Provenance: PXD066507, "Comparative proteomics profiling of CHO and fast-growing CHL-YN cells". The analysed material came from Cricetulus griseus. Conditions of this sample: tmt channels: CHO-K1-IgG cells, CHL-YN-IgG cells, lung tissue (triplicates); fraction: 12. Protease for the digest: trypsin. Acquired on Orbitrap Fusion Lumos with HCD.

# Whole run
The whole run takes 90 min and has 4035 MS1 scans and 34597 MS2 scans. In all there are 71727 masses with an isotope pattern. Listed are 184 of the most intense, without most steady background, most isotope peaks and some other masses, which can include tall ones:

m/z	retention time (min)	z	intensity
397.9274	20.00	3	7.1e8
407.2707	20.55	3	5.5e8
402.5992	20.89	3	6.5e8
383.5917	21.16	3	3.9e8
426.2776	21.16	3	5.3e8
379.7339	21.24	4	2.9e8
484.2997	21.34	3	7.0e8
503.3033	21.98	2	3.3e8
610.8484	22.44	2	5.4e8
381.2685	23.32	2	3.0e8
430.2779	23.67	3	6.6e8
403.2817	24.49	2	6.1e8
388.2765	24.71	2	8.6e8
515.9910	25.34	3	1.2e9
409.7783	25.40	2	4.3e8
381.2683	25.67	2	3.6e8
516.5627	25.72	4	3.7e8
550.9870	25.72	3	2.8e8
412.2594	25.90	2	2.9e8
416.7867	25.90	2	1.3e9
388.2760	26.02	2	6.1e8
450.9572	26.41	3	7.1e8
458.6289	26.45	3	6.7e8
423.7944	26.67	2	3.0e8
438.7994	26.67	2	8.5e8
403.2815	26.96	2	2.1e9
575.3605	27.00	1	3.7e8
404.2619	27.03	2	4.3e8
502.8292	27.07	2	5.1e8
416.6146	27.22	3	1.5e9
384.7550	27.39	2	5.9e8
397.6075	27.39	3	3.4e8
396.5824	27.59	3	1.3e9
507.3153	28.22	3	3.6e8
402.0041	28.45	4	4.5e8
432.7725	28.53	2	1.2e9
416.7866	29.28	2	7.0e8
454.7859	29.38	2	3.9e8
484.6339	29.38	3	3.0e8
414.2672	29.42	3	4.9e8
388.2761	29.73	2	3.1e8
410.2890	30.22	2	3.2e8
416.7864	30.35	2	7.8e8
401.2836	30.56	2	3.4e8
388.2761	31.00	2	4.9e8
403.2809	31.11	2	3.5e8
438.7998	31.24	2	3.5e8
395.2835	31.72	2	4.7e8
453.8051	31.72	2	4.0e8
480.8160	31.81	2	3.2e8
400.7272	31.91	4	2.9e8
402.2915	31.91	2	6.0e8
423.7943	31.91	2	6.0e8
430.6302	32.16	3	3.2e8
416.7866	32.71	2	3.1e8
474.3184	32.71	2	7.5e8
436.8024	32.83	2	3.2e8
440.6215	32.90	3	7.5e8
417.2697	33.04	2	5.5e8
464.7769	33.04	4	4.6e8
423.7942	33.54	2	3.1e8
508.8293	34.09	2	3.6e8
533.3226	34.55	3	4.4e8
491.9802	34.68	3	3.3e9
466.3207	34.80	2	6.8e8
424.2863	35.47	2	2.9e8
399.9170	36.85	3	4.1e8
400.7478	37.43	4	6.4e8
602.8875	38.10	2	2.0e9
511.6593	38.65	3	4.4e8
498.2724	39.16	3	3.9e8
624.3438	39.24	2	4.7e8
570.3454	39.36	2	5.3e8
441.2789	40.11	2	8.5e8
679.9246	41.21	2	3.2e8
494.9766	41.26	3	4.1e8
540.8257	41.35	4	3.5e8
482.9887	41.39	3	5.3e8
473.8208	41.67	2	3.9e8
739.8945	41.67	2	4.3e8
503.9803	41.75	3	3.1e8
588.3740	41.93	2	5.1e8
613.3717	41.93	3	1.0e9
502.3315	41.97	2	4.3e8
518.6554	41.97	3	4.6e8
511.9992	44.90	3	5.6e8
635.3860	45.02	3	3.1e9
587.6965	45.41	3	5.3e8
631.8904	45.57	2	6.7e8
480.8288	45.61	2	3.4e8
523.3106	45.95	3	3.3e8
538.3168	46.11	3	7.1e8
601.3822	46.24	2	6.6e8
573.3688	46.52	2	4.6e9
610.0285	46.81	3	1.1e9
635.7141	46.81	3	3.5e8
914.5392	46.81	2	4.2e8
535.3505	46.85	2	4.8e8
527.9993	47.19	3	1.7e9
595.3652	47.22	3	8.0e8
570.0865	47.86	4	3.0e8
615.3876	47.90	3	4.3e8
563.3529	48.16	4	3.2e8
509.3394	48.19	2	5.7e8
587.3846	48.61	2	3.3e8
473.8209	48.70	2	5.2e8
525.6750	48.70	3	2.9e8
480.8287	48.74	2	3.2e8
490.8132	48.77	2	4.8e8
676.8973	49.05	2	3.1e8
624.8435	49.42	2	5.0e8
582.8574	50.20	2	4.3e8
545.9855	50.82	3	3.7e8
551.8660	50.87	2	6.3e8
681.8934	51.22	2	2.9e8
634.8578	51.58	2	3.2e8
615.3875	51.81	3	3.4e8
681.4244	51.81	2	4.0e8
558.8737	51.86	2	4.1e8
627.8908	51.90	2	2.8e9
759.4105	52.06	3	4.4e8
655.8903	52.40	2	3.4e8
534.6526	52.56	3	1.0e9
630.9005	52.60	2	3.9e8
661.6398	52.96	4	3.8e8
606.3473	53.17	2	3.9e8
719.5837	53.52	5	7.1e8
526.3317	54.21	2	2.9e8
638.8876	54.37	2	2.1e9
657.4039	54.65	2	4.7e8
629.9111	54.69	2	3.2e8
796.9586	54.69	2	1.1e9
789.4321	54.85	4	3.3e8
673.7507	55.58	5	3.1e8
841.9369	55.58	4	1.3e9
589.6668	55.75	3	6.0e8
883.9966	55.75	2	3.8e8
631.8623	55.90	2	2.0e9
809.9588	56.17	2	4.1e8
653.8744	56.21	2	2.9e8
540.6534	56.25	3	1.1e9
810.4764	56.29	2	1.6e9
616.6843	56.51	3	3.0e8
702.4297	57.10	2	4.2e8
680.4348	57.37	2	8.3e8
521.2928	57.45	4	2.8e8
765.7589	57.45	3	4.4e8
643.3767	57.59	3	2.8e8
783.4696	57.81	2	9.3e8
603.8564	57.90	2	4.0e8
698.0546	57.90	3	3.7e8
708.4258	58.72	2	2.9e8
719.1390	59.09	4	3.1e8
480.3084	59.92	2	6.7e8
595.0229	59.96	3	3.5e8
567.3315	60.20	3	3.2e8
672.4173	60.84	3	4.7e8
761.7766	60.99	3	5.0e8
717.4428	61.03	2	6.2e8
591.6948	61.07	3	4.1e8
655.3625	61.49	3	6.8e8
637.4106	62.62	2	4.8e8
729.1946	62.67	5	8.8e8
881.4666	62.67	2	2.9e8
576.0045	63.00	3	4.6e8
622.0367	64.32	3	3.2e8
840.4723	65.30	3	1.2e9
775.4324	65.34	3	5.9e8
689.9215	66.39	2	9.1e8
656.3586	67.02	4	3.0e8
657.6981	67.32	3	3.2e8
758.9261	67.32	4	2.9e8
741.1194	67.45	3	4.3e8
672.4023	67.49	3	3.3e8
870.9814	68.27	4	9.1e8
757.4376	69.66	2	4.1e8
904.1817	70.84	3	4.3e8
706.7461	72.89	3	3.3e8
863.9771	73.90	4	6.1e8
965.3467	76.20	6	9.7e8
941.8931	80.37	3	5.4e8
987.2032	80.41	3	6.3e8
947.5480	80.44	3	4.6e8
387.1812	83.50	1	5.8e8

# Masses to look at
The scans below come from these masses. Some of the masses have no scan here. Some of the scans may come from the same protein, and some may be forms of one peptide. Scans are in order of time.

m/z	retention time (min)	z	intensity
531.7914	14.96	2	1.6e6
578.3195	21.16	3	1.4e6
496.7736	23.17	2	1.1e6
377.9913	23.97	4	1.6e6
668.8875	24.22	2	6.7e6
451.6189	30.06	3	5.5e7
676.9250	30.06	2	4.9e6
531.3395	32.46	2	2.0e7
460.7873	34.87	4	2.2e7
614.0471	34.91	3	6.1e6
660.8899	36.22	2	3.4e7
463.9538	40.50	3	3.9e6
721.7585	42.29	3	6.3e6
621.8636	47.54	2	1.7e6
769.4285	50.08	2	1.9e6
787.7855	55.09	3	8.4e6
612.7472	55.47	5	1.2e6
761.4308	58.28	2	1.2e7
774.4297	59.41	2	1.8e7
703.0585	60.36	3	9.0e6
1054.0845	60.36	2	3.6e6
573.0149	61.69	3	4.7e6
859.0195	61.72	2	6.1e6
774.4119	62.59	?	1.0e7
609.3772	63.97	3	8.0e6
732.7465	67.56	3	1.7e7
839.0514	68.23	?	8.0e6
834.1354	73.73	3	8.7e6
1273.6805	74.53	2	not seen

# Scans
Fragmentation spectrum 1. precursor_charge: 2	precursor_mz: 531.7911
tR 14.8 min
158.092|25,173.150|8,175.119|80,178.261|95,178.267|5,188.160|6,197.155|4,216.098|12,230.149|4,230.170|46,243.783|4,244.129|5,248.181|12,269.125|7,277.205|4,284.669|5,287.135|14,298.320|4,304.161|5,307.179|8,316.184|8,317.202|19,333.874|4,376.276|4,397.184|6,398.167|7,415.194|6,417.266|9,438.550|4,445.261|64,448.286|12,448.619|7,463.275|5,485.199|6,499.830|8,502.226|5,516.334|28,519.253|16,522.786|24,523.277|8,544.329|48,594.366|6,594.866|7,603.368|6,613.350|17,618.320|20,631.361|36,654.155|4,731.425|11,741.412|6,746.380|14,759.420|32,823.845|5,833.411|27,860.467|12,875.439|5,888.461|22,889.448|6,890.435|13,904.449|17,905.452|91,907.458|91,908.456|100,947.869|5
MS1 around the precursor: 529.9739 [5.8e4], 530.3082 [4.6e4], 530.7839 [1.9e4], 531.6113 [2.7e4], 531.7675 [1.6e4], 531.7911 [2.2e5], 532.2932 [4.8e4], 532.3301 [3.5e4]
Ranked matches:
1. [+229.1629]-SQVSQER 99%
Source protein: Cerebellar degeneration-related protein 2-like isoform X2 (Cdr2l, A0A9J7GDP3)
Fragment annotation: {"y1+": 175.119, "y2+": 304.161, "y4+": 519.253, "y5+": 618.320, "y6+": 746.380, "b1+": 317.202, "b2+": 445.261, "b3+": 544.329, "b4+": 631.361, "b5+": 759.420, "b6+": 888.461, "y1-NH3+": 158.092, "y2-NH3+": 287.135, "y3-NH3+": 415.194, "y4-NH3+": 502.226, "b4-H2O+": 613.350, "b5-H2O+": 741.412, "a2+": 417.266, "a3+": 516.334, "a4+": 603.368, "a5+": 731.425, "a6+": 860.467, "parent-H2O++": 522.786, "parent-NH3++": 523.277, "int(SQ)": 216.098, "intact tag": 230.170}

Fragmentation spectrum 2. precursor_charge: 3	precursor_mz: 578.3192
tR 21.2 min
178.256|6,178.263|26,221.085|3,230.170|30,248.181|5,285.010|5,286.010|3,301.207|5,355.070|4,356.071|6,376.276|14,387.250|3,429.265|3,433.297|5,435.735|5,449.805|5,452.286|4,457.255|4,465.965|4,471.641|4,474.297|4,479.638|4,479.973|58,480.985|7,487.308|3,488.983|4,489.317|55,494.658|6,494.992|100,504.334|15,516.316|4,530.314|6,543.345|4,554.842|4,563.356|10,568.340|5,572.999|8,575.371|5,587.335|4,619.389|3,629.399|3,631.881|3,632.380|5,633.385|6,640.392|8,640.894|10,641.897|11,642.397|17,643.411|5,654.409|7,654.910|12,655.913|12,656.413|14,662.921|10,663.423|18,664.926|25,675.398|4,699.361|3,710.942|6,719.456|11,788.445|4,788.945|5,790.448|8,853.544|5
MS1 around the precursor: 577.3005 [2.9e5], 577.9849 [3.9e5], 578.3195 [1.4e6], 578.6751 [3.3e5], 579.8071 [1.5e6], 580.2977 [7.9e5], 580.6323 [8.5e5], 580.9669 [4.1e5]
Ranked matches:
1. [+229.1629]-RNESPGASEAQK[+229.1629] selected as M+1 70%
Source protein: 5'-3' exoribonuclease 1 (Xrn1, G3GSY8), if the peptide is right
Fragment annotation: {"y1+": 376.276, "y2+": 504.334, "y3+": 575.371, "b6++": 435.735, "y2-NH3+": 487.308, "b4-NH3+": 699.361, "intact tag": 230.170}

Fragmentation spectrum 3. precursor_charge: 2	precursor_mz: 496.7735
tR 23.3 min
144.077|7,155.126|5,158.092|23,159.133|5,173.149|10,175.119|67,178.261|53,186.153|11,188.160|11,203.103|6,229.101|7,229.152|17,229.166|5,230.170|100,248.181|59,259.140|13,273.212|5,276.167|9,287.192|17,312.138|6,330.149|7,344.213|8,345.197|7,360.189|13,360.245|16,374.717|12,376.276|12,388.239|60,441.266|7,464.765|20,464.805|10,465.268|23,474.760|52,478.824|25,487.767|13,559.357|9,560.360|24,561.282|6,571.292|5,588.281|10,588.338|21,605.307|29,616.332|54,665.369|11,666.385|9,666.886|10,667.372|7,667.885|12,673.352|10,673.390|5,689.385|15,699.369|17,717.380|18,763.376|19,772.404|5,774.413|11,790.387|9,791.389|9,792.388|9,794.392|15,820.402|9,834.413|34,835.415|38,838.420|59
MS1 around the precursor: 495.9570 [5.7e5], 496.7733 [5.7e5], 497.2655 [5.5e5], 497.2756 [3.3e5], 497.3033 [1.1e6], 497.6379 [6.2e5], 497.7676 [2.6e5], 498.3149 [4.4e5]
Ranked matches:
1. [+229.1629]-GTPMTTR 98%
Source protein: Nuclear pore complex protein Nup133 (Nup133, A0A9J7JJ41)
Fragment annotation: {"y1+": 175.119, "y2+": 276.167, "y5+": 605.307, "b1+": 287.192, "b2+": 388.239, "b4+": 616.332, "b5+": 717.380, "y1-NH3+": 158.092, "y2-NH3+": 259.140, "y3-NH3+": 360.189, "y5-NH3+": 588.281, "b5-H2O+": 699.369, "a2+": 360.245, "a4+": 588.338, "a5+": 689.385, "parent-H2O++": 487.767, "int(TPM-H2O)": 312.138, "int(TPM)": 330.149, "intact tag": 230.170}

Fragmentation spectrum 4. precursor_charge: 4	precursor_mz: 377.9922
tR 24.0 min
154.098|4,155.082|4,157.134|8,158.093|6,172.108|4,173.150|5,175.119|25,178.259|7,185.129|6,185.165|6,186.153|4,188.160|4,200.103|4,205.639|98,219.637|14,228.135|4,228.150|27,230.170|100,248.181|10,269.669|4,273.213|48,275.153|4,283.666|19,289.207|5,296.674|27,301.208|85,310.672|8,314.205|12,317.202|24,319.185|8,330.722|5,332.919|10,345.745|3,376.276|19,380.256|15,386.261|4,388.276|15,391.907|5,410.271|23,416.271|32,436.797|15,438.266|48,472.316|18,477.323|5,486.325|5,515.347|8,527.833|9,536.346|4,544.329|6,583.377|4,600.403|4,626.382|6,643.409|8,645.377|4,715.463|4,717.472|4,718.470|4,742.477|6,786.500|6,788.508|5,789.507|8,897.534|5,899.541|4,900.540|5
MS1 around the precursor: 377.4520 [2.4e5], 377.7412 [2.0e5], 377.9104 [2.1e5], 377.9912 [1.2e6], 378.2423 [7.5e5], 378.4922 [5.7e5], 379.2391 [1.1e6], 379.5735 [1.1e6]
Ranked matches:
1. [+229.1629]-AHQALVQK[+229.1629]R 99%
Source protein: ATP synthase subunit b (Atp5pb, A0A8C2M2B3)
Fragment annotation: {"y1+": 175.119, "y3++": 330.722, "y4++": 380.256, "y5++": 436.797, "y6++": 472.316, "y7++": 536.346, "b1+": 301.208, "b2+": 438.266, "b2++": 219.637, "b3++": 283.666, "b4++": 319.185, "y1-NH3+": 158.093, "y2-NH3+": 515.347, "y3-NH3+": 643.409, "y4-NH3+": 742.477, "y7-NH3++": 527.833, "b3-NH3++": 275.153, "b4-NH3++": 310.672, "a1+": 273.213, "a2+": 410.271, "int(AL-CO)": 157.134, "int(QA-CO)": 172.108, "int(AL)": 185.129, "int(QA)": 200.103, "int(VQ)": 228.135, "int(QK[+229.1629])": 486.325, "intact tag": 230.170}

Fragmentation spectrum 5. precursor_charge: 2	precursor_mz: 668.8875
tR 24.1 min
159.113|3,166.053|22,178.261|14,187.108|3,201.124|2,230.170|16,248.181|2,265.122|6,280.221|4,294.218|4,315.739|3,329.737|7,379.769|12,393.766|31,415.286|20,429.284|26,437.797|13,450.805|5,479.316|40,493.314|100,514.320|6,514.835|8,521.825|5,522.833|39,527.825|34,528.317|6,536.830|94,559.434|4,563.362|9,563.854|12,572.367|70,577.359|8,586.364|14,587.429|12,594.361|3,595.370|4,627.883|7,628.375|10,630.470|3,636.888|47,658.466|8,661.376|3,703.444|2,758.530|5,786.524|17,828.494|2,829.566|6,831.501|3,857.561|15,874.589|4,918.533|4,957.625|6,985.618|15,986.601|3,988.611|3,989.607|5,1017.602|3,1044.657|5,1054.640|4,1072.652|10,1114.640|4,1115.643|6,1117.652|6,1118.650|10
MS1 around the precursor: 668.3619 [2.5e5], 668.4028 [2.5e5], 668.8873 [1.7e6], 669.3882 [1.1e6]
Ranked matches:
1. [+229.1629]-K[+229.1629]AQAQSVM[+15.9949] 99%
Source protein: ATP synthase subunit b (Atp5pb, A0A8C2M2B3)
Fragment annotation: {"y1+": 166.053, "y2+": 265.122, "b1+": 587.429, "b2+": 658.466, "b3+": 786.524, "b4+": 857.561, "b4++": 429.284, "b5+": 985.618, "b5++": 493.314, "b6+": 1072.652, "b6++": 536.830, "b7++": 586.364, "y2-CH4SO+": 201.124, "b6-H2O+": 1054.640, "b6-H2O++": 527.825, "b6-NH3++": 528.317, "b7-H2O++": 577.359, "a1+": 559.434, "a2+": 630.470, "a3+": 758.530, "a4+": 829.566, "a5+": 957.625, "a6+": 1044.657, "parent-CH4SO++": 636.888, "int(SV-CO)": 159.113, "int(SV)": 187.108, "intact tag": 230.170}

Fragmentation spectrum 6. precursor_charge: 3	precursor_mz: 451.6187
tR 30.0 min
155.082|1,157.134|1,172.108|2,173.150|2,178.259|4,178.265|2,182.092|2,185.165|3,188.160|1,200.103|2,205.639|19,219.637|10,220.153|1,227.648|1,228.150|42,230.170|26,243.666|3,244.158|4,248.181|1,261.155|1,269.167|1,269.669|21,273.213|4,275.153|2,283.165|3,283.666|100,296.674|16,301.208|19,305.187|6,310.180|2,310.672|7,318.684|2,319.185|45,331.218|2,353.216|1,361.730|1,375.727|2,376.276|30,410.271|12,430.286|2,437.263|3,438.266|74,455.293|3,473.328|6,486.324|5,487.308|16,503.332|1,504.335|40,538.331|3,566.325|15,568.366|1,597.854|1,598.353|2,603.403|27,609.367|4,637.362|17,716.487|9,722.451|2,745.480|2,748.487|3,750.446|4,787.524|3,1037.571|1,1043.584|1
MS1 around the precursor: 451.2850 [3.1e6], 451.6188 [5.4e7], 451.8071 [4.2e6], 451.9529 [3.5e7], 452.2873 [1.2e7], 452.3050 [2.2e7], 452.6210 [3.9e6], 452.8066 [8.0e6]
Against scan 4, the neutral mass is about 156.11 Da lighter. The peaks in common include that scan's b1+, b2+, b2++, b3++ and b4++.
Ranked matches:
1. [+229.1629]-AHQALVQK[+229.1629] 99%
Source protein: ATP synthase subunit b (Atp5pb, A0A8C2M2B3)
Fragment annotation: {"y1+": 376.276, "y2+": 504.335, "y3+": 603.403, "y4+": 716.487, "y5+": 787.524, "b1+": 301.208, "b2+": 438.266, "b2++": 219.637, "b3+": 566.325, "b3++": 283.666, "b4+": 637.362, "b4++": 319.185, "b5+": 750.446, "b5++": 375.727, "y2-H2O+": 486.324, "y2-NH3+": 487.308, "y2-NH3++": 244.158, "b3-NH3++": 275.153, "b4-H2O++": 310.180, "b4-NH3++": 310.672, "a1+": 273.213, "a2+": 410.271, "a3+": 538.331, "a4+": 609.367, "a5+": 722.451, "int(QA-CO)": 172.108, "int(QA)": 200.103, "intact tag": 230.170}

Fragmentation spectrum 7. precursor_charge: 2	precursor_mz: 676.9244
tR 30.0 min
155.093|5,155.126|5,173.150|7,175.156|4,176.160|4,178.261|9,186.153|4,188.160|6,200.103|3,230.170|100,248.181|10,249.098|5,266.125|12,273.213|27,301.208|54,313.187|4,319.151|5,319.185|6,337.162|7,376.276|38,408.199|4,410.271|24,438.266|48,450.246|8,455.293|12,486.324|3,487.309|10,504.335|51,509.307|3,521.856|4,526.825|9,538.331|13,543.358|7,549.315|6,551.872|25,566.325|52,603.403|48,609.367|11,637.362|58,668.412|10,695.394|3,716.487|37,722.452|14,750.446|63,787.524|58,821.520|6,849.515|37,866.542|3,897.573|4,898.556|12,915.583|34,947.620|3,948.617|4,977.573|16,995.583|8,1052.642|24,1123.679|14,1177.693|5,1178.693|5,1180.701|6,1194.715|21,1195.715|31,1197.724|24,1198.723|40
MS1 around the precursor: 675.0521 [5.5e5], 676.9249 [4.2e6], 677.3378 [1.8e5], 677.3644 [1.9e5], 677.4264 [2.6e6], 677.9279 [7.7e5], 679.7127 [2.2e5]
Same neutral mass as scan 6, at another charge and at about the same time. Recurring here: that scan's b4+, b4++, b5+, y1+, y2+, y3+, y4+ and y5+.
Ranked matches:
1. [+229.1629]-AHQALVQK[+229.1629] 99%
Source protein: ATP synthase subunit b (Atp5pb, A0A8C2M2B3)
Fragment annotation: {"y1+": 376.276, "y2+": 504.335, "y3+": 603.403, "y4+": 716.487, "y5+": 787.524, "y6+": 915.583, "y7+": 1052.642, "y7++": 526.825, "b1+": 301.208, "b2+": 438.266, "b3+": 566.325, "b4+": 637.362, "b4++": 319.185, "b5+": 750.446, "b6+": 849.515, "b7+": 977.573, "y2-H2O+": 486.324, "y2-NH3+": 487.309, "y6-NH3+": 898.556, "a1+": 273.213, "a2+": 410.271, "a3+": 538.331, "a4+": 609.367, "a5+": 722.452, "a6+": 821.520, "parent-NH3++": 668.412, "int(QA)": 200.103, "int(HQ)": 266.125, "int(QAL)": 313.187, "int(HQA)": 337.162, "int(HQAL)": 450.246, "intact tag": 230.170}

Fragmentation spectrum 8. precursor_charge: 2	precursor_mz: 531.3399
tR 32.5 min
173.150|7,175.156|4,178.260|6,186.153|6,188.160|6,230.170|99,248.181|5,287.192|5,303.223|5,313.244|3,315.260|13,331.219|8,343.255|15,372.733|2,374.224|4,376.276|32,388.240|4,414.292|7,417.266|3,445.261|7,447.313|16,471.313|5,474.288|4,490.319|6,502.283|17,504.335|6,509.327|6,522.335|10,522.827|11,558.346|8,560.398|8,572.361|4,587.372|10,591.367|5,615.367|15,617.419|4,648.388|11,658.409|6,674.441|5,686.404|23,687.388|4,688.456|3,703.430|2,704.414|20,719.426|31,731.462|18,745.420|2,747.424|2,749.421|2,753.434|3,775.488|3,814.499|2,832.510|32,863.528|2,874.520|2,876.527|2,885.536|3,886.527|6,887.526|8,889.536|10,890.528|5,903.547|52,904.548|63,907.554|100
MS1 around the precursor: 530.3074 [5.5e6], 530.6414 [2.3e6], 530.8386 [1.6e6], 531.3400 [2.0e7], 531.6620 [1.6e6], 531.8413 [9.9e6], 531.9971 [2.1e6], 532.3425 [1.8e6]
Ranked matches:
1. [+229.1629]-GSAGLAK[+229.1629] 99%
Source protein: Potassium voltage-gated channel subfamily KQT member 1 (Kcnq1, A0A8C2MSM4)
Fragment annotation: {"y1+": 376.276, "y2+": 447.313, "y3+": 560.398, "y4+": 617.419, "y5+": 688.456, "y6+": 775.488, "b1+": 287.192, "b2+": 374.224, "b3+": 445.261, "b4+": 502.283, "b5+": 615.367, "b6+": 686.404, "a3+": 417.266, "a4+": 474.288, "a5+": 587.372, "a6+": 658.409, "parent-H2O++": 522.335, "parent-NH3++": 522.827, "intact tag": 230.170}

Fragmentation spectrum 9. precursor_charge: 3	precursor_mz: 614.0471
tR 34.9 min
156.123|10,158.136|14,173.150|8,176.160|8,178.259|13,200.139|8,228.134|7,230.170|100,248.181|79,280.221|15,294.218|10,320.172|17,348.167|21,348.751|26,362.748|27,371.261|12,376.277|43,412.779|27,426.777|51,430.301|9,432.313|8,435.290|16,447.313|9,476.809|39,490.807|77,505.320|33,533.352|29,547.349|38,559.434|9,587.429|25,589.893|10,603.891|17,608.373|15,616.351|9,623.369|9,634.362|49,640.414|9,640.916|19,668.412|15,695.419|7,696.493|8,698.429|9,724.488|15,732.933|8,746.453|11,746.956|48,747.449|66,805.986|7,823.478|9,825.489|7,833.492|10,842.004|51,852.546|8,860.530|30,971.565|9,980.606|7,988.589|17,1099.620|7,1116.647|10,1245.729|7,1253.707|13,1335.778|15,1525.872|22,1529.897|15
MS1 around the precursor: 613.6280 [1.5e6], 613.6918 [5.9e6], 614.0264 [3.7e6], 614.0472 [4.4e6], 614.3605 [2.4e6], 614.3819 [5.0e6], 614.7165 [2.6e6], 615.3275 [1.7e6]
Ranked matches:
1. [+229.1629]-K[+229.1629]HQQLLEEK[+229.1629] 99%
Source protein: Myosin-10 (Myh10, A0A8C2MF92)
Fragment annotation: {"y1+": 376.277, "y2+": 505.320, "y3+": 634.362, "y4+": 747.449, "y5+": 860.530, "y6+": 988.589, "y7+": 1116.647, "y8+": 1253.707, "b1+": 587.429, "b1++": 294.218, "b2+": 724.488, "b2++": 362.748, "b3+": 852.546, "b3++": 426.777, "b4+": 980.606, "b4++": 490.807, "b5++": 547.349, "b6++": 603.891, "b7++": 668.412, "b8++": 732.933, "y3-H2O+": 616.351, "y6-NH3+": 971.565, "y7-NH3+": 1099.620, "a1+": 559.434, "a2+": 696.493, "parent-NH3+++": 608.373, "intact tag": 230.170}

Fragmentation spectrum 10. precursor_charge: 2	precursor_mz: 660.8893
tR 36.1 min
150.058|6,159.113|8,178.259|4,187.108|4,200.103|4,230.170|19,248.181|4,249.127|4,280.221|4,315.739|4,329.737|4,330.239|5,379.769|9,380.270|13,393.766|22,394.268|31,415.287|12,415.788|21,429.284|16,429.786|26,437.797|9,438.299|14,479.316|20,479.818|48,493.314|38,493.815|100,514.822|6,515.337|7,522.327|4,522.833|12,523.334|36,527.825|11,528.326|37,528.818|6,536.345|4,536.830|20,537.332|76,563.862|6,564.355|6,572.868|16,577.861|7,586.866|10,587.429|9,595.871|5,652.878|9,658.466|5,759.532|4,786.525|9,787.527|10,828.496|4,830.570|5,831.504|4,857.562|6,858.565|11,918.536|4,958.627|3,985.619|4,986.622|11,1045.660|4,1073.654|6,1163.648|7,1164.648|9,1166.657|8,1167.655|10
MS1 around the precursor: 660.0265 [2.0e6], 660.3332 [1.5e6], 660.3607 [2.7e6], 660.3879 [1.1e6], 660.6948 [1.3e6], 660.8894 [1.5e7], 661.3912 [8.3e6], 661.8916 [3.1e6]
Compared with scan 5, the neutral mass is about 16.00 Da lighter. Shared peaks include scan 5's b1+, b2+, b3+, b4+, b4++, b5+, b5++ and b6++. Shifted by that mass: that scan's y1+ to 150.058, y2+ to 249.127.
Ranked matches:
1. [+229.1629]-K[+229.1629]AQAQSVM 99%
Source protein: ATP synthase subunit b (Atp5pb, A0A8C2M2B3)
Fragment annotation: {"y1+": 150.058, "y2+": 249.127, "b1+": 587.429, "b2+": 658.466, "b3+": 786.525, "b4+": 857.562, "b4++": 429.284, "b5+": 985.619, "b5++": 493.314, "b6++": 536.830, "b6-H2O++": 527.825, "intact tag": 230.170}

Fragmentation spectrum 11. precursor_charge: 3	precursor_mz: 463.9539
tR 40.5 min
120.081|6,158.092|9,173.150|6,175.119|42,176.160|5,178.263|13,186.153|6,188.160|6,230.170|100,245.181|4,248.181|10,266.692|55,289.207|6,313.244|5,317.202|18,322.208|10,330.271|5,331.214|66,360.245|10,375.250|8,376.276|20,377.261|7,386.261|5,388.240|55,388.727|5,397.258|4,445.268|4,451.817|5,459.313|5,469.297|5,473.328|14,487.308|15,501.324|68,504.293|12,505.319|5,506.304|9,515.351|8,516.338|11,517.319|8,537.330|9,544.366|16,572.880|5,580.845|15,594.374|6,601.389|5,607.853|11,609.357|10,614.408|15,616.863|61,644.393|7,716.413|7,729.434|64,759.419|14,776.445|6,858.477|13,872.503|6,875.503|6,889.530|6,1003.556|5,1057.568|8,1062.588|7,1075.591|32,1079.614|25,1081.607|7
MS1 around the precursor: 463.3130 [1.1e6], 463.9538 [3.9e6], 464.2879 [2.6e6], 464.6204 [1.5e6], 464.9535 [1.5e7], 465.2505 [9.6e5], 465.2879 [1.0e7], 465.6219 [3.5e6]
Ranked matches:
1. [+229.1629]-SALLDEK[+229.1629]R 99%
Source protein: Myosin-10 (Myh10, A0A8C2MF92)
Fragment annotation: {"y1+": 175.119, "y2++": 266.692, "y3++": 331.214, "y4+": 776.445, "y4++": 388.727, "y5+": 889.530, "y5++": 445.268, "y7++": 537.330, "b1+": 317.202, "b2+": 388.240, "b3+": 501.324, "b4+": 614.408, "b5+": 729.434, "b6+": 858.477, "y1-NH3+": 158.092, "y2-NH3+": 515.351, "y3-NH3+": 644.393, "y3-H2O++": 322.208, "y4-NH3+": 759.419, "y5-NH3+": 872.503, "a1+": 289.207, "a2+": 360.245, "a3+": 473.328, "int(EK[+229.1629]-CO)": 459.313, "int(EK[+229.1629]-H2O)": 469.297, "int(EK[+229.1629])": 487.308, "intact tag": 230.170}

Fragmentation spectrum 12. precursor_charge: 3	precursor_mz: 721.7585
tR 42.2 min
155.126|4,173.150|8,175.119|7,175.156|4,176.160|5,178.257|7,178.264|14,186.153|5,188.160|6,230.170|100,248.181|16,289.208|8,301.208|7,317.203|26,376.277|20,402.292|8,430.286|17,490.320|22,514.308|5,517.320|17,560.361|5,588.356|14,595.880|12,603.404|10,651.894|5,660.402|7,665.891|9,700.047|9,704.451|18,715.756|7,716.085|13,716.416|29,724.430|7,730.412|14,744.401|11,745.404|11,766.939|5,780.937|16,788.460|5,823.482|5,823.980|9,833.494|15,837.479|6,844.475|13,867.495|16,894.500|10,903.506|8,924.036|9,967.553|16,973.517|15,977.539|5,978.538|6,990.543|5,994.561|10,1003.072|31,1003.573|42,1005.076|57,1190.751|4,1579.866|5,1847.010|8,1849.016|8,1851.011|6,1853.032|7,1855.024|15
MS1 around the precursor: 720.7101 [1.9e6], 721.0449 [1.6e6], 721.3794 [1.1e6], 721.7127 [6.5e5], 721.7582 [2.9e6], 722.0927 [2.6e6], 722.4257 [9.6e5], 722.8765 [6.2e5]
Ranked matches:
1. [+229.1629]-SISAQQEK[+229.1629]ETINK[+229.1629] 99%
Source protein: ATP synthase subunit b (Atp5pb, A0A8C2M2B3)
Fragment annotation: {"y1+": 376.277, "y2+": 490.320, "y3+": 603.404, "y4+": 704.451, "y5+": 833.494, "y6+": 1190.751, "y6++": 595.880, "y7++": 660.402, "y8++": 724.430, "y9++": 788.460, "y10++": 823.980, "y11++": 867.495, "y12++": 924.036, "b1+": 317.203, "b2+": 430.286, "b3+": 517.320, "b4+": 588.356, "b5+": 716.416, "b6+": 844.475, "b7+": 973.517, "b8++": 665.891, "b9++": 730.412, "b10++": 780.937, "b11++": 837.479, "b12++": 894.500, "y7-NH3++": 651.894, "a1+": 289.208, "a2+": 402.292, "a4+": 560.361, "parent-H2O+++": 715.756, "parent-NH3+++": 716.085, "intact tag": 230.170}

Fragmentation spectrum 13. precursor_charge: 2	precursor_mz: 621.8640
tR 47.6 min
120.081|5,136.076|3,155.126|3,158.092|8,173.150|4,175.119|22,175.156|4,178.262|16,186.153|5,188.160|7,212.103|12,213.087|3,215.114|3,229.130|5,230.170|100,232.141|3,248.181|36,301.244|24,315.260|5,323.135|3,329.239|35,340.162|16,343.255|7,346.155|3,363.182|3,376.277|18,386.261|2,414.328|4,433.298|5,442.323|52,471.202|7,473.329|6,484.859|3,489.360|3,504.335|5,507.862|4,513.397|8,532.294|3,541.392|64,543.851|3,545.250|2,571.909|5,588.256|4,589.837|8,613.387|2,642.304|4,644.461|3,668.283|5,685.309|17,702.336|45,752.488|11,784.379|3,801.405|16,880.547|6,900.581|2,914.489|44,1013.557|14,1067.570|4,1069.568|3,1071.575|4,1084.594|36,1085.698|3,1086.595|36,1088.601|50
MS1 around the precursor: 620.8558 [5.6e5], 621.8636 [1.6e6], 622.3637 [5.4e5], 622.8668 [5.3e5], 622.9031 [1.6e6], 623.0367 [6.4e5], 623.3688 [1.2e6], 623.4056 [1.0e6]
Ranked matches:
1. [+229.1629]-VLVPNQMGR 99%
Source protein: Friend virus susceptibility protein 1 (C6H19orf48, G3I4S4)
Fragment annotation: {"y1+": 175.119, "y2+": 232.141, "y3+": 363.182, "y6+": 702.336, "y7+": 801.405, "y8+": 914.489, "b1+": 329.239, "b2+": 442.323, "b3+": 541.392, "b5+": 752.488, "b6+": 880.547, "y1-NH3+": 158.092, "y2-NH3+": 215.114, "y3-NH3+": 346.155, "y5-NH3+": 588.256, "y6-NH3+": 685.309, "y7-NH3+": 784.379, "a1+": 301.244, "a2+": 414.328, "a3+": 513.397, "int(PN)": 212.103, "int(PNQ)": 340.162, "int(PNQM)": 471.202, "intact tag": 230.170}

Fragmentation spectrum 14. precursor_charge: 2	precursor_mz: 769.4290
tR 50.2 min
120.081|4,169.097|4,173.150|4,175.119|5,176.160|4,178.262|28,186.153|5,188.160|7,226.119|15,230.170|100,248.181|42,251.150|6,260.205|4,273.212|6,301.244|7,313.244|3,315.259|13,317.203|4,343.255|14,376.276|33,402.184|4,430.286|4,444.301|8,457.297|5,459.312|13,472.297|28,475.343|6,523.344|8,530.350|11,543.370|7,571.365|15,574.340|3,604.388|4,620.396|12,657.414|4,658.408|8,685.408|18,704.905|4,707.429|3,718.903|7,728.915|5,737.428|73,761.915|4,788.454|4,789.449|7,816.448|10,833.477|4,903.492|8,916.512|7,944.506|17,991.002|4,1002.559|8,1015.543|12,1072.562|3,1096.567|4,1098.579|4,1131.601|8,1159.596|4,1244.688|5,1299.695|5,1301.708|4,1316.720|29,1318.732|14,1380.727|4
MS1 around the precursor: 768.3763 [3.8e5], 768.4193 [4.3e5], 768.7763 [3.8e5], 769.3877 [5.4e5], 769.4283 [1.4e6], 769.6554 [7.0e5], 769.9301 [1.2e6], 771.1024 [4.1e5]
Ranked matches:
1. [+229.1629]-LEVNMQAM[+15.9949]K[+229.1629] 99%
Source protein: Myosin-10 (Myh10, A0A8C2MF92)
Fragment annotation: {"y1+": 376.276, "b1+": 343.255, "b2+": 472.297, "b3+": 571.365, "b4+": 685.408, "b5+": 816.448, "b6+": 944.506, "b7+": 1015.543, "y2-CH4SO+": 459.312, "y3-CH4SO+": 530.350, "y4-CH4SO+": 658.408, "y5-CH4SO+": 789.449, "y6-CH4SO+": 903.492, "y7-CH4SO+": 1002.559, "y8-CH4SO+": 1131.601, "b8-CH4SO+": 1098.579, "a1+": 315.259, "a2+": 444.301, "a3+": 543.370, "a4+": 657.414, "a5+": 788.454, "a6+": 916.512, "parent-CH4SO++": 737.428, "intact tag": 230.170}

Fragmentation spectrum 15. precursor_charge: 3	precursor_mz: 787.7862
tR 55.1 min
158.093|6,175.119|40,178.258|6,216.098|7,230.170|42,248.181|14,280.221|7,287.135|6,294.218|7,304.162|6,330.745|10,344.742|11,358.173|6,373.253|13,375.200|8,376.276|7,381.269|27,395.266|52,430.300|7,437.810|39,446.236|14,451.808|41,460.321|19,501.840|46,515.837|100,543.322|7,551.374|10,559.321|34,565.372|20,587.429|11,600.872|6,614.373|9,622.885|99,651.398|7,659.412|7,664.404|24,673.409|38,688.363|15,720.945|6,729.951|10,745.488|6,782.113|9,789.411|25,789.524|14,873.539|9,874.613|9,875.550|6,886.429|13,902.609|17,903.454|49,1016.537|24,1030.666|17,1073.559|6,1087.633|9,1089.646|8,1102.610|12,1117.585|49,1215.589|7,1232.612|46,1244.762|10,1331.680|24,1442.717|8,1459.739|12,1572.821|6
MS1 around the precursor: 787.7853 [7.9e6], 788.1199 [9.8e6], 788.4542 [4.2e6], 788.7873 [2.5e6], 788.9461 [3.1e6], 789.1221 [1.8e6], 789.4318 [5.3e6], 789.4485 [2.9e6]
Ranked matches:
1. [+229.1629]-K[+229.1629]TTLQVDTLNTELAAER 99%
Source protein: Myosin-10 (Myh10, A0A8C2MF92)
Fragment annotation: {"y1+": 175.119, "y2+": 304.162, "y3+": 375.200, "y4+": 446.236, "y5+": 559.321, "y6+": 688.363, "y7+": 789.411, "y8+": 903.454, "y9+": 1016.537, "y10+": 1117.585, "y11+": 1232.612, "y12+": 1331.680, "y13+": 1459.739, "y14+": 1572.821, "b1+": 587.429, "b1++": 294.218, "b2++": 344.742, "b3+": 789.524, "b3++": 395.266, "b4+": 902.609, "b4++": 451.808, "b5+": 1030.666, "b5++": 515.837, "b6++": 565.372, "b7+": 1244.762, "b7++": 622.885, "b8++": 673.409, "b9++": 729.951, "y1-NH3+": 158.093, "y2-NH3+": 287.135, "y3-NH3+": 358.173, "y8-NH3+": 886.429, "y11-NH3+": 1215.589, "y13-NH3+": 1442.717, "b7-NH3++": 614.373, "b8-H2O++": 664.404, "b9-H2O++": 720.945, "a4+": 874.613, "parent-NH3+++": 782.113, "int(NT)": 216.098, "intact tag": 230.170}

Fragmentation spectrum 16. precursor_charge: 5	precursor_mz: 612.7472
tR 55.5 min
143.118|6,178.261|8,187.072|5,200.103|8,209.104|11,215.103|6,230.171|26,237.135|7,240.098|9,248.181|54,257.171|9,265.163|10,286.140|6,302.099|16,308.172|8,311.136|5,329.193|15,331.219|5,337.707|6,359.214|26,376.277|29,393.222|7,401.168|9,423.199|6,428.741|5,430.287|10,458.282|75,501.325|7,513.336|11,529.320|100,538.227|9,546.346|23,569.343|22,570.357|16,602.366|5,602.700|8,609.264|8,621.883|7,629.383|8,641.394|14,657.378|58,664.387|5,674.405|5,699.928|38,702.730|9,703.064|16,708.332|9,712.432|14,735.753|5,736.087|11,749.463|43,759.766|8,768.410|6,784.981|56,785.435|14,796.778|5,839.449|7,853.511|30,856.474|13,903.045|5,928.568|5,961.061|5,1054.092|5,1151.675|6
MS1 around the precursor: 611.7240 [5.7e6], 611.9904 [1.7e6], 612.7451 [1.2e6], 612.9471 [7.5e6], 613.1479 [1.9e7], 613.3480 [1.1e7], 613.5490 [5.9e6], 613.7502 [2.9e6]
Ranked matches: no reliable match

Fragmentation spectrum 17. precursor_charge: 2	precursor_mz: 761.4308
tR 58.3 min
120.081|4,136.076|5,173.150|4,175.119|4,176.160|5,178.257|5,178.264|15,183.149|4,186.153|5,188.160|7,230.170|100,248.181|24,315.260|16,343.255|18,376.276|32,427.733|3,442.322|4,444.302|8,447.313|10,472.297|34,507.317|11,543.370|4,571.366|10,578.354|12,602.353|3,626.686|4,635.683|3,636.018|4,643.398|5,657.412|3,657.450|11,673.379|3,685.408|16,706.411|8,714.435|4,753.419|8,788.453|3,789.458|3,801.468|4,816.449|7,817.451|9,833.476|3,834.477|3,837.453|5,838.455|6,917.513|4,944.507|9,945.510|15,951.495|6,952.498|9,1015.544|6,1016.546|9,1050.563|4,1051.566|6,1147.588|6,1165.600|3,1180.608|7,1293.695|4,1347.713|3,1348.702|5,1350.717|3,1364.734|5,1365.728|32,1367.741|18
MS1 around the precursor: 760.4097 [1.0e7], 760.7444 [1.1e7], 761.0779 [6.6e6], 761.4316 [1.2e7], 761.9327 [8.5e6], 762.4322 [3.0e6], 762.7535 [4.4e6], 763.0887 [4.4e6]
Relative to scan 14, the neutral mass is about 16.00 Da lighter. Recurring here: that scan's b1+, b2+, b3+, b4+, b5+, b6+, b7+ and y1+.
Ranked matches:
1. [+229.1629]-LEVNMQAMK[+229.1629] 99%
Source protein: Myosin-10 (Myh10, A0A8C2MF92)
Fragment annotation: {"y1+": 376.276, "y2+": 507.317, "y3+": 578.354, "y4+": 706.411, "y5+": 837.453, "y6+": 951.495, "y7+": 1050.563, "b1+": 343.255, "b2+": 472.297, "b3+": 571.366, "b4+": 685.408, "b5+": 816.449, "b6+": 944.507, "b7+": 1015.544, "a1+": 315.260, "a2+": 444.302, "a3+": 543.370, "a4+": 657.412, "a5+": 788.453, "intact tag": 230.170}
Probably mixed in: [+229.1629]-IVSNASC[+57.0215]TTDC[+57.0215]LAPLAK[+229.1629]/3 at m/z 760.41, with b2+ 442.322, y2+ 447.313, b4+ 643.398, y4+ 657.450, b5+ 714.435, b6+ 801.468

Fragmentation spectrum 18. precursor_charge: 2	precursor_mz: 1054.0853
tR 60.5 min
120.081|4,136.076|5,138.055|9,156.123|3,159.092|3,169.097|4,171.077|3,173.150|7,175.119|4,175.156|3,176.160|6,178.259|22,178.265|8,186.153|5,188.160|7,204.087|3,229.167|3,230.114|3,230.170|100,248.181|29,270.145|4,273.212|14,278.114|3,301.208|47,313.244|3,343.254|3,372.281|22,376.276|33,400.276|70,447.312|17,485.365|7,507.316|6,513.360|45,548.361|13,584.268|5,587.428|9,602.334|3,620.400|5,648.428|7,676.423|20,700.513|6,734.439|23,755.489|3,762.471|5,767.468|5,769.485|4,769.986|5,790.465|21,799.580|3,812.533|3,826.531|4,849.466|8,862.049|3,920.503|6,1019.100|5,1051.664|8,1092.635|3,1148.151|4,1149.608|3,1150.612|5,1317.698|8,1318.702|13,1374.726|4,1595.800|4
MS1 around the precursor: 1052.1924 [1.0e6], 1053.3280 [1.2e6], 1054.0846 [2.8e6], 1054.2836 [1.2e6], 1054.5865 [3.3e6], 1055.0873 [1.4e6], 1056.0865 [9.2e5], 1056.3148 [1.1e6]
Ranked matches:
1. [+229.1629]-AVIYNPATQADWTAK[+229.1629] 99%
Source protein: Myosin-10 (Myh10, A0A8C2MF92)
Fragment annotation: {"y1+": 376.276, "y2+": 447.312, "y3+": 548.361, "y4+": 734.439, "y5+": 849.466, "y6+": 920.503, "y8+": 1149.608, "y10+": 1317.698, "b1+": 301.208, "b2+": 400.276, "b3+": 513.360, "b4+": 676.423, "b5+": 790.465, "a1+": 273.212, "a2+": 372.281, "a3+": 485.365, "a4+": 648.428, "a5+": 762.471, "int(PA)": 169.097, "int(TQ)": 230.114, "int(PAT)": 270.145, "int(YN)": 278.114, "int(PATQAD)": 584.268, "immonium Y": 136.076, "immonium W": 159.092, "intact tag": 230.170, "y10+ 13C": 1318.702}

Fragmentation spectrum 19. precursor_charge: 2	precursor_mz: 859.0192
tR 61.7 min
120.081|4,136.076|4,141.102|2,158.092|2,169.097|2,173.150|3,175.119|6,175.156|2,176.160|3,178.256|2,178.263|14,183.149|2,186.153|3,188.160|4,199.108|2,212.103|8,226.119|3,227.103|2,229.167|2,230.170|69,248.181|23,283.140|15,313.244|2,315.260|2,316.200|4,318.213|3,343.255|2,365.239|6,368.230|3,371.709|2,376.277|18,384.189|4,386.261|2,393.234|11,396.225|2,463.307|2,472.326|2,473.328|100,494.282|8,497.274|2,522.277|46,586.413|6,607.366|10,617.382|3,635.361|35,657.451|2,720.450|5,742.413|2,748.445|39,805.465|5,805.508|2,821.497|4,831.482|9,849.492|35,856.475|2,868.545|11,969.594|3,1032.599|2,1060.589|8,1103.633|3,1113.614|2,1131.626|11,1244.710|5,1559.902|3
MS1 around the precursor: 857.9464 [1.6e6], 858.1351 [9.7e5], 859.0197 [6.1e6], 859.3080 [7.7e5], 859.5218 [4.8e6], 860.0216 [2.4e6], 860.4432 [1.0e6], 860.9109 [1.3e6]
Ranked matches:
1. [+229.1629]-YEILTPNAIPK[+229.1629] 99%
Source protein: Myosin-10 (Myh10, A0A8C2MF92)
Fragment annotation: {"y1+": 376.277, "y2+": 473.328, "y3+": 586.413, "y4+": 657.451, "y6+": 868.545, "y7+": 969.594, "b1+": 393.234, "b2+": 522.277, "b3+": 635.361, "b4+": 748.445, "b5+": 849.492, "b7+": 1060.589, "b8+": 1131.626, "b9+": 1244.710, "b5-H2O+": 831.482, "b8-H2O+": 1113.614, "a1+": 365.239, "a2+": 494.282, "a3+": 607.366, "a4+": 720.450, "a5+": 821.497, "a7+": 1032.599, "a8+": 1103.633, "int(TP)": 199.108, "int(PN)": 212.103, "int(PNA)": 283.140, "int(TPNA)": 384.189, "int(PNAI)": 396.225, "immonium Y": 136.076, "intact tag": 230.170}

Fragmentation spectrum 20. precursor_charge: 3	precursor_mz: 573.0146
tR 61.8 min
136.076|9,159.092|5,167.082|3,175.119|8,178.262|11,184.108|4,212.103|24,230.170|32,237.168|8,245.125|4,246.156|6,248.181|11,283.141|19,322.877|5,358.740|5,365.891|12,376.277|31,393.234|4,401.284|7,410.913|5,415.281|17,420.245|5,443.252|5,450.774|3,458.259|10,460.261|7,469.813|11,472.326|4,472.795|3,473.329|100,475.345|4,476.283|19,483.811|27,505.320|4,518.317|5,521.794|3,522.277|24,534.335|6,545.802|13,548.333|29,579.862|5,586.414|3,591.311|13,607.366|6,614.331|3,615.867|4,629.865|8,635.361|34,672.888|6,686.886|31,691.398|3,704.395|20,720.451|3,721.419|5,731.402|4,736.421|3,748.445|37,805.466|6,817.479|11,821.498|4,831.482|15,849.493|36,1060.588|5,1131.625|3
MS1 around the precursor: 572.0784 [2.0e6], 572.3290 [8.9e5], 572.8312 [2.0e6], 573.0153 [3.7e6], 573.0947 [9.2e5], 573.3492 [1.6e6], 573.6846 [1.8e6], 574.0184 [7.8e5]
The same neutral mass as scan 19, at another charge and at about the same time. The peaks in common include scan 19's b3+, b4+, b5+, b7+, b8+, y1+, y2+ and y3+.
Ranked matches:
1. [+229.1629]-YEILTPNAIPK[+229.1629] 99%
Source protein: Myosin-10 (Myh10, A0A8C2MF92)
Fragment annotation: {"y1+": 376.277, "y2+": 473.329, "y2++": 237.168, "y3+": 586.414, "b1+": 393.234, "b2+": 522.277, "b3+": 635.361, "b4+": 748.445, "b5+": 849.493, "b7+": 1060.588, "b8+": 1131.625, "b5-H2O+": 831.482, "a3+": 607.366, "a4+": 720.451, "a5+": 821.498, "int(PN-CO)": 184.108, "int(PN)": 212.103, "int(PNA)": 283.141, "immonium Y": 136.076, "intact tag": 230.170}
Probably mixed in: [+229.1629]-EK[+229.1629]IHEYNVLLDTLSR/4 at m/z 572.83, with y1+ 175.119, y4+ 476.283, y5+ 591.311, y6+ 704.395, y7+ 817.479

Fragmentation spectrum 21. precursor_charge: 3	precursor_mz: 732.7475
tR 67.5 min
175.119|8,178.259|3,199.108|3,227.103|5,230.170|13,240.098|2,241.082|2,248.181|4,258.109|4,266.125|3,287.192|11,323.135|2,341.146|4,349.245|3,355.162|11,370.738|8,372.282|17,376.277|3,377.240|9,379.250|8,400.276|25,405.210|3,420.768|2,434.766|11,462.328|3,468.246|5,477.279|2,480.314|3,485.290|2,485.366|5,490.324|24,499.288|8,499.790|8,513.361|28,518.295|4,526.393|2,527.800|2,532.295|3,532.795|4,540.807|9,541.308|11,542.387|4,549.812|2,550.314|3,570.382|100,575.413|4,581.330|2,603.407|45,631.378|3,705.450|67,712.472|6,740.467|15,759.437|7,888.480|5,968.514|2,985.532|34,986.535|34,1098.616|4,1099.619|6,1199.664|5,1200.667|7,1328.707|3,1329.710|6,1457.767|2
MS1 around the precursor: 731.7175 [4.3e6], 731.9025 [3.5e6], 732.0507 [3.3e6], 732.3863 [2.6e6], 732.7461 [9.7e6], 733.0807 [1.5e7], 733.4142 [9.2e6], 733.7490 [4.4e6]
Ranked matches:
1. [+229.1629]-FLLHQETLPEQLLTER 99%
Source protein: Nuclear pore complex protein Nup133 (Nup133, A0A9J7JJ41)
Fragment annotation: {"y1+": 175.119, "y3+": 405.210, "y4+": 518.295, "y5+": 631.378, "y6+": 759.437, "y7+": 888.480, "y8+": 985.532, "y10+": 1199.664, "y11+": 1328.707, "b1+": 377.240, "b2+": 490.324, "b3+": 603.407, "b4+": 740.467, "b4++": 370.738, "b5++": 434.766, "b6++": 499.288, "b7+": 1098.616, "b7++": 549.812, "y8-NH3+": 968.514, "b7-H2O++": 540.807, "a1+": 349.245, "a2+": 462.328, "a3+": 575.413, "a4+": 712.472, "int(PEQ)": 355.162, "int(LPEQ)": 468.246, "int(PEQLL)": 581.330, "intact tag": 230.170, "b6++ 13C": 499.790, "b7-H2O++ 13C": 541.308, "b7++ 13C": 550.314, "y8+ 13C": 986.535, "b7+ 13C": 1099.619, "y10+ 13C": 1200.667}

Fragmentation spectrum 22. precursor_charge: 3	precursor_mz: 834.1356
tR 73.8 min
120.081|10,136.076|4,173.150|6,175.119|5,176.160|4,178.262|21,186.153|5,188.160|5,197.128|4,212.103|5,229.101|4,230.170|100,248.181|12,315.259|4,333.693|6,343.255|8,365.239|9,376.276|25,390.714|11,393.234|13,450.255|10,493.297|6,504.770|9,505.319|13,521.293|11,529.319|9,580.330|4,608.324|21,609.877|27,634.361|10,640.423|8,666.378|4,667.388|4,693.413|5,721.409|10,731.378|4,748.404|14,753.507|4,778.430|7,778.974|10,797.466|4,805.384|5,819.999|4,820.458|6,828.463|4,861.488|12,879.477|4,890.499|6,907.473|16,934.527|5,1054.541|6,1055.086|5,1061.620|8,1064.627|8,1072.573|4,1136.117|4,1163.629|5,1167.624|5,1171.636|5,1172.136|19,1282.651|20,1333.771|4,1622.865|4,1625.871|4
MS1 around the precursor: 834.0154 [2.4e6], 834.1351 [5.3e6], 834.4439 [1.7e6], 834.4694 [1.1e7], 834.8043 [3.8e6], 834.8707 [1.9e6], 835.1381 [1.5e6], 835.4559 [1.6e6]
Ranked matches:
1. [+229.1629]-YGASIGEFLDK[+229.1629]LNEEK[+229.1629] 99%
Source protein: ATP synthase subunit b (Atp5pb, A0A8C2M2B3)
Fragment annotation: {"y1+": 376.276, "y2+": 505.319, "y3+": 634.361, "y4+": 748.404, "y5+": 861.488, "y6++": 609.877, "y7+": 1333.771, "y7++": 667.388, "y9++": 797.466, "y11++": 890.499, "b1+": 393.234, "b2+": 450.255, "b3+": 521.293, "b4+": 608.324, "b5+": 721.409, "b6+": 778.430, "b7+": 907.473, "b8+": 1054.541, "b9+": 1167.624, "b10+": 1282.651, "b11++": 820.458, "y4-NH3+": 731.378, "a1+": 365.239, "a3+": 493.297, "a4+": 580.330, "a5+": 693.413, "a7+": 879.477, "parent-NH3+++": 828.463, "immonium F": 120.081, "immonium Y": 136.076, "intact tag": 230.170}

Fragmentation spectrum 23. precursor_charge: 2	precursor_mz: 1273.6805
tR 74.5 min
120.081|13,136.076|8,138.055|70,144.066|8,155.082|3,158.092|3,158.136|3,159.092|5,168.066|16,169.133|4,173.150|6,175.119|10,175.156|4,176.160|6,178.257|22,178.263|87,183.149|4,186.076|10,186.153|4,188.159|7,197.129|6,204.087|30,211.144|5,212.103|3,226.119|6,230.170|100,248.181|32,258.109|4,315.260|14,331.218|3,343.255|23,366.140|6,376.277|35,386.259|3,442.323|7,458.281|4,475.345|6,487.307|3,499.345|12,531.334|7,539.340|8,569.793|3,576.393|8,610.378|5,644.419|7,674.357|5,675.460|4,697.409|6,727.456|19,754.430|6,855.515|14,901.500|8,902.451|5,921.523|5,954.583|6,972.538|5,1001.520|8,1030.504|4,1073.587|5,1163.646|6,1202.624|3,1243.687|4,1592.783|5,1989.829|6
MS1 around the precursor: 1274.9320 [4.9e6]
Ranked matches:
1. [+229.1629]-IVGLDQVTGMTETAFGSAYK[+229.1629] 99%
Source protein: Myosin-10 (Myh10, A0A8C2MF92)
Fragment annotation: {"y1+": 376.277, "y2+": 539.340, "y3+": 610.378, "y4+": 697.409, "y5+": 754.430, "y6+": 901.500, "y7+": 972.538, "y8+": 1073.587, "y9+": 1202.624, "y13+": 1592.783, "b1+": 343.255, "b2+": 442.323, "b3+": 499.345, "b5+": 727.456, "b6+": 855.515, "b7+": 954.583, "b10+": 1243.687, "a1+": 315.260, "immonium F": 120.081, "immonium Y": 136.076, "intact tag": 230.170}

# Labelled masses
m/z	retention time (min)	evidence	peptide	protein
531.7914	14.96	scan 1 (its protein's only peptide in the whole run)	[+229.1629]-SQVSQER	Cdr2l (rests on one peptide)
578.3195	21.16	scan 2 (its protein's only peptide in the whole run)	[+229.1629]-RNESPGASEAQK[+229.1629] selected as M+1 (uncertain)	Xrn1, if the peptide is right (rests on one peptide)
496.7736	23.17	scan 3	[+229.1629]-GTPMTTR	Nup133
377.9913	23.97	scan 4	[+229.1629]-AHQALVQK[+229.1629]R	Atp5pb
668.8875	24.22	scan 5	[+229.1629]-K[+229.1629]AQAQSVM[+15.9949]	Atp5pb
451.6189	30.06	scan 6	[+229.1629]-AHQALVQK[+229.1629]	Atp5pb
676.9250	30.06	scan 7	[+229.1629]-AHQALVQK[+229.1629]	Atp5pb
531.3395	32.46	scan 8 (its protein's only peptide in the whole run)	[+229.1629]-GSAGLAK[+229.1629]	Kcnq1 (rests on one peptide)
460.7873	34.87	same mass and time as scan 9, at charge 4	[+229.1629]-K[+229.1629]HQQLLEEK[+229.1629]	Myh10
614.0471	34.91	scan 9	[+229.1629]-K[+229.1629]HQQLLEEK[+229.1629]	Myh10
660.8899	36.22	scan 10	[+229.1629]-K[+229.1629]AQAQSVM	Atp5pb
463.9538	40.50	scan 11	[+229.1629]-SALLDEK[+229.1629]R	Myh10
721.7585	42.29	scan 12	[+229.1629]-SISAQQEK[+229.1629]ETINK[+229.1629]	Atp5pb
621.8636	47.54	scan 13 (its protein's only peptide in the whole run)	[+229.1629]-VLVPNQMGR	C6H19orf48 (rests on one peptide)
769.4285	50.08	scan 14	[+229.1629]-LEVNMQAM[+15.9949]K[+229.1629]	Myh10
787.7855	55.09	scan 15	[+229.1629]-K[+229.1629]TTLQVDTLNTELAAER	Myh10
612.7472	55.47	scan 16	unknown	-
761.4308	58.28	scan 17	[+229.1629]-LEVNMQAMK[+229.1629]	Myh10
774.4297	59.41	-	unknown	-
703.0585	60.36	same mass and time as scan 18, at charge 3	[+229.1629]-AVIYNPATQADWTAK[+229.1629]	Myh10
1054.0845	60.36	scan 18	[+229.1629]-AVIYNPATQADWTAK[+229.1629]	Myh10
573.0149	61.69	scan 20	[+229.1629]-YEILTPNAIPK[+229.1629]	Myh10
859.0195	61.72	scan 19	[+229.1629]-YEILTPNAIPK[+229.1629]	Myh10
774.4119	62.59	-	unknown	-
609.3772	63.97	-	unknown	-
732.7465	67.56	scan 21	[+229.1629]-FLLHQETLPEQLLTER	Nup133
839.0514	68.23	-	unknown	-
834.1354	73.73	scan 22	[+229.1629]-YGASIGEFLDK[+229.1629]LNEEK[+229.1629]	Atp5pb
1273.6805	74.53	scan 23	[+229.1629]-IVGLDQVTGMTETAFGSAYK[+229.1629]	Myh10

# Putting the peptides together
- Scans 3 and 21: 2 peptides of Nuclear pore complex protein Nup133 (Nup133, A0A9J7JJ41). These scans cover residues 630-636 and 1000-1015 of its 1155 residues.
- Scans 4, 5, 6, 7, 10, 12 and 22: 5 peptides of ATP synthase subunit b (Atp5pb, A0A8C2M2B3). These scans cover residues 117-132, 156-164, 227-239 and 250-257 of its 257 residues.
- Scans 9, 11, 14, 15, 17, 18, 19, 20 and 23: 7 peptides of Myosin-10 (Myh10, A0A8C2MF92). These scans cover residues 19-33, 656-675, 759-769, 912-920, 1596-1604, 1756-1763 and 1792-1808 of its 2007 residues.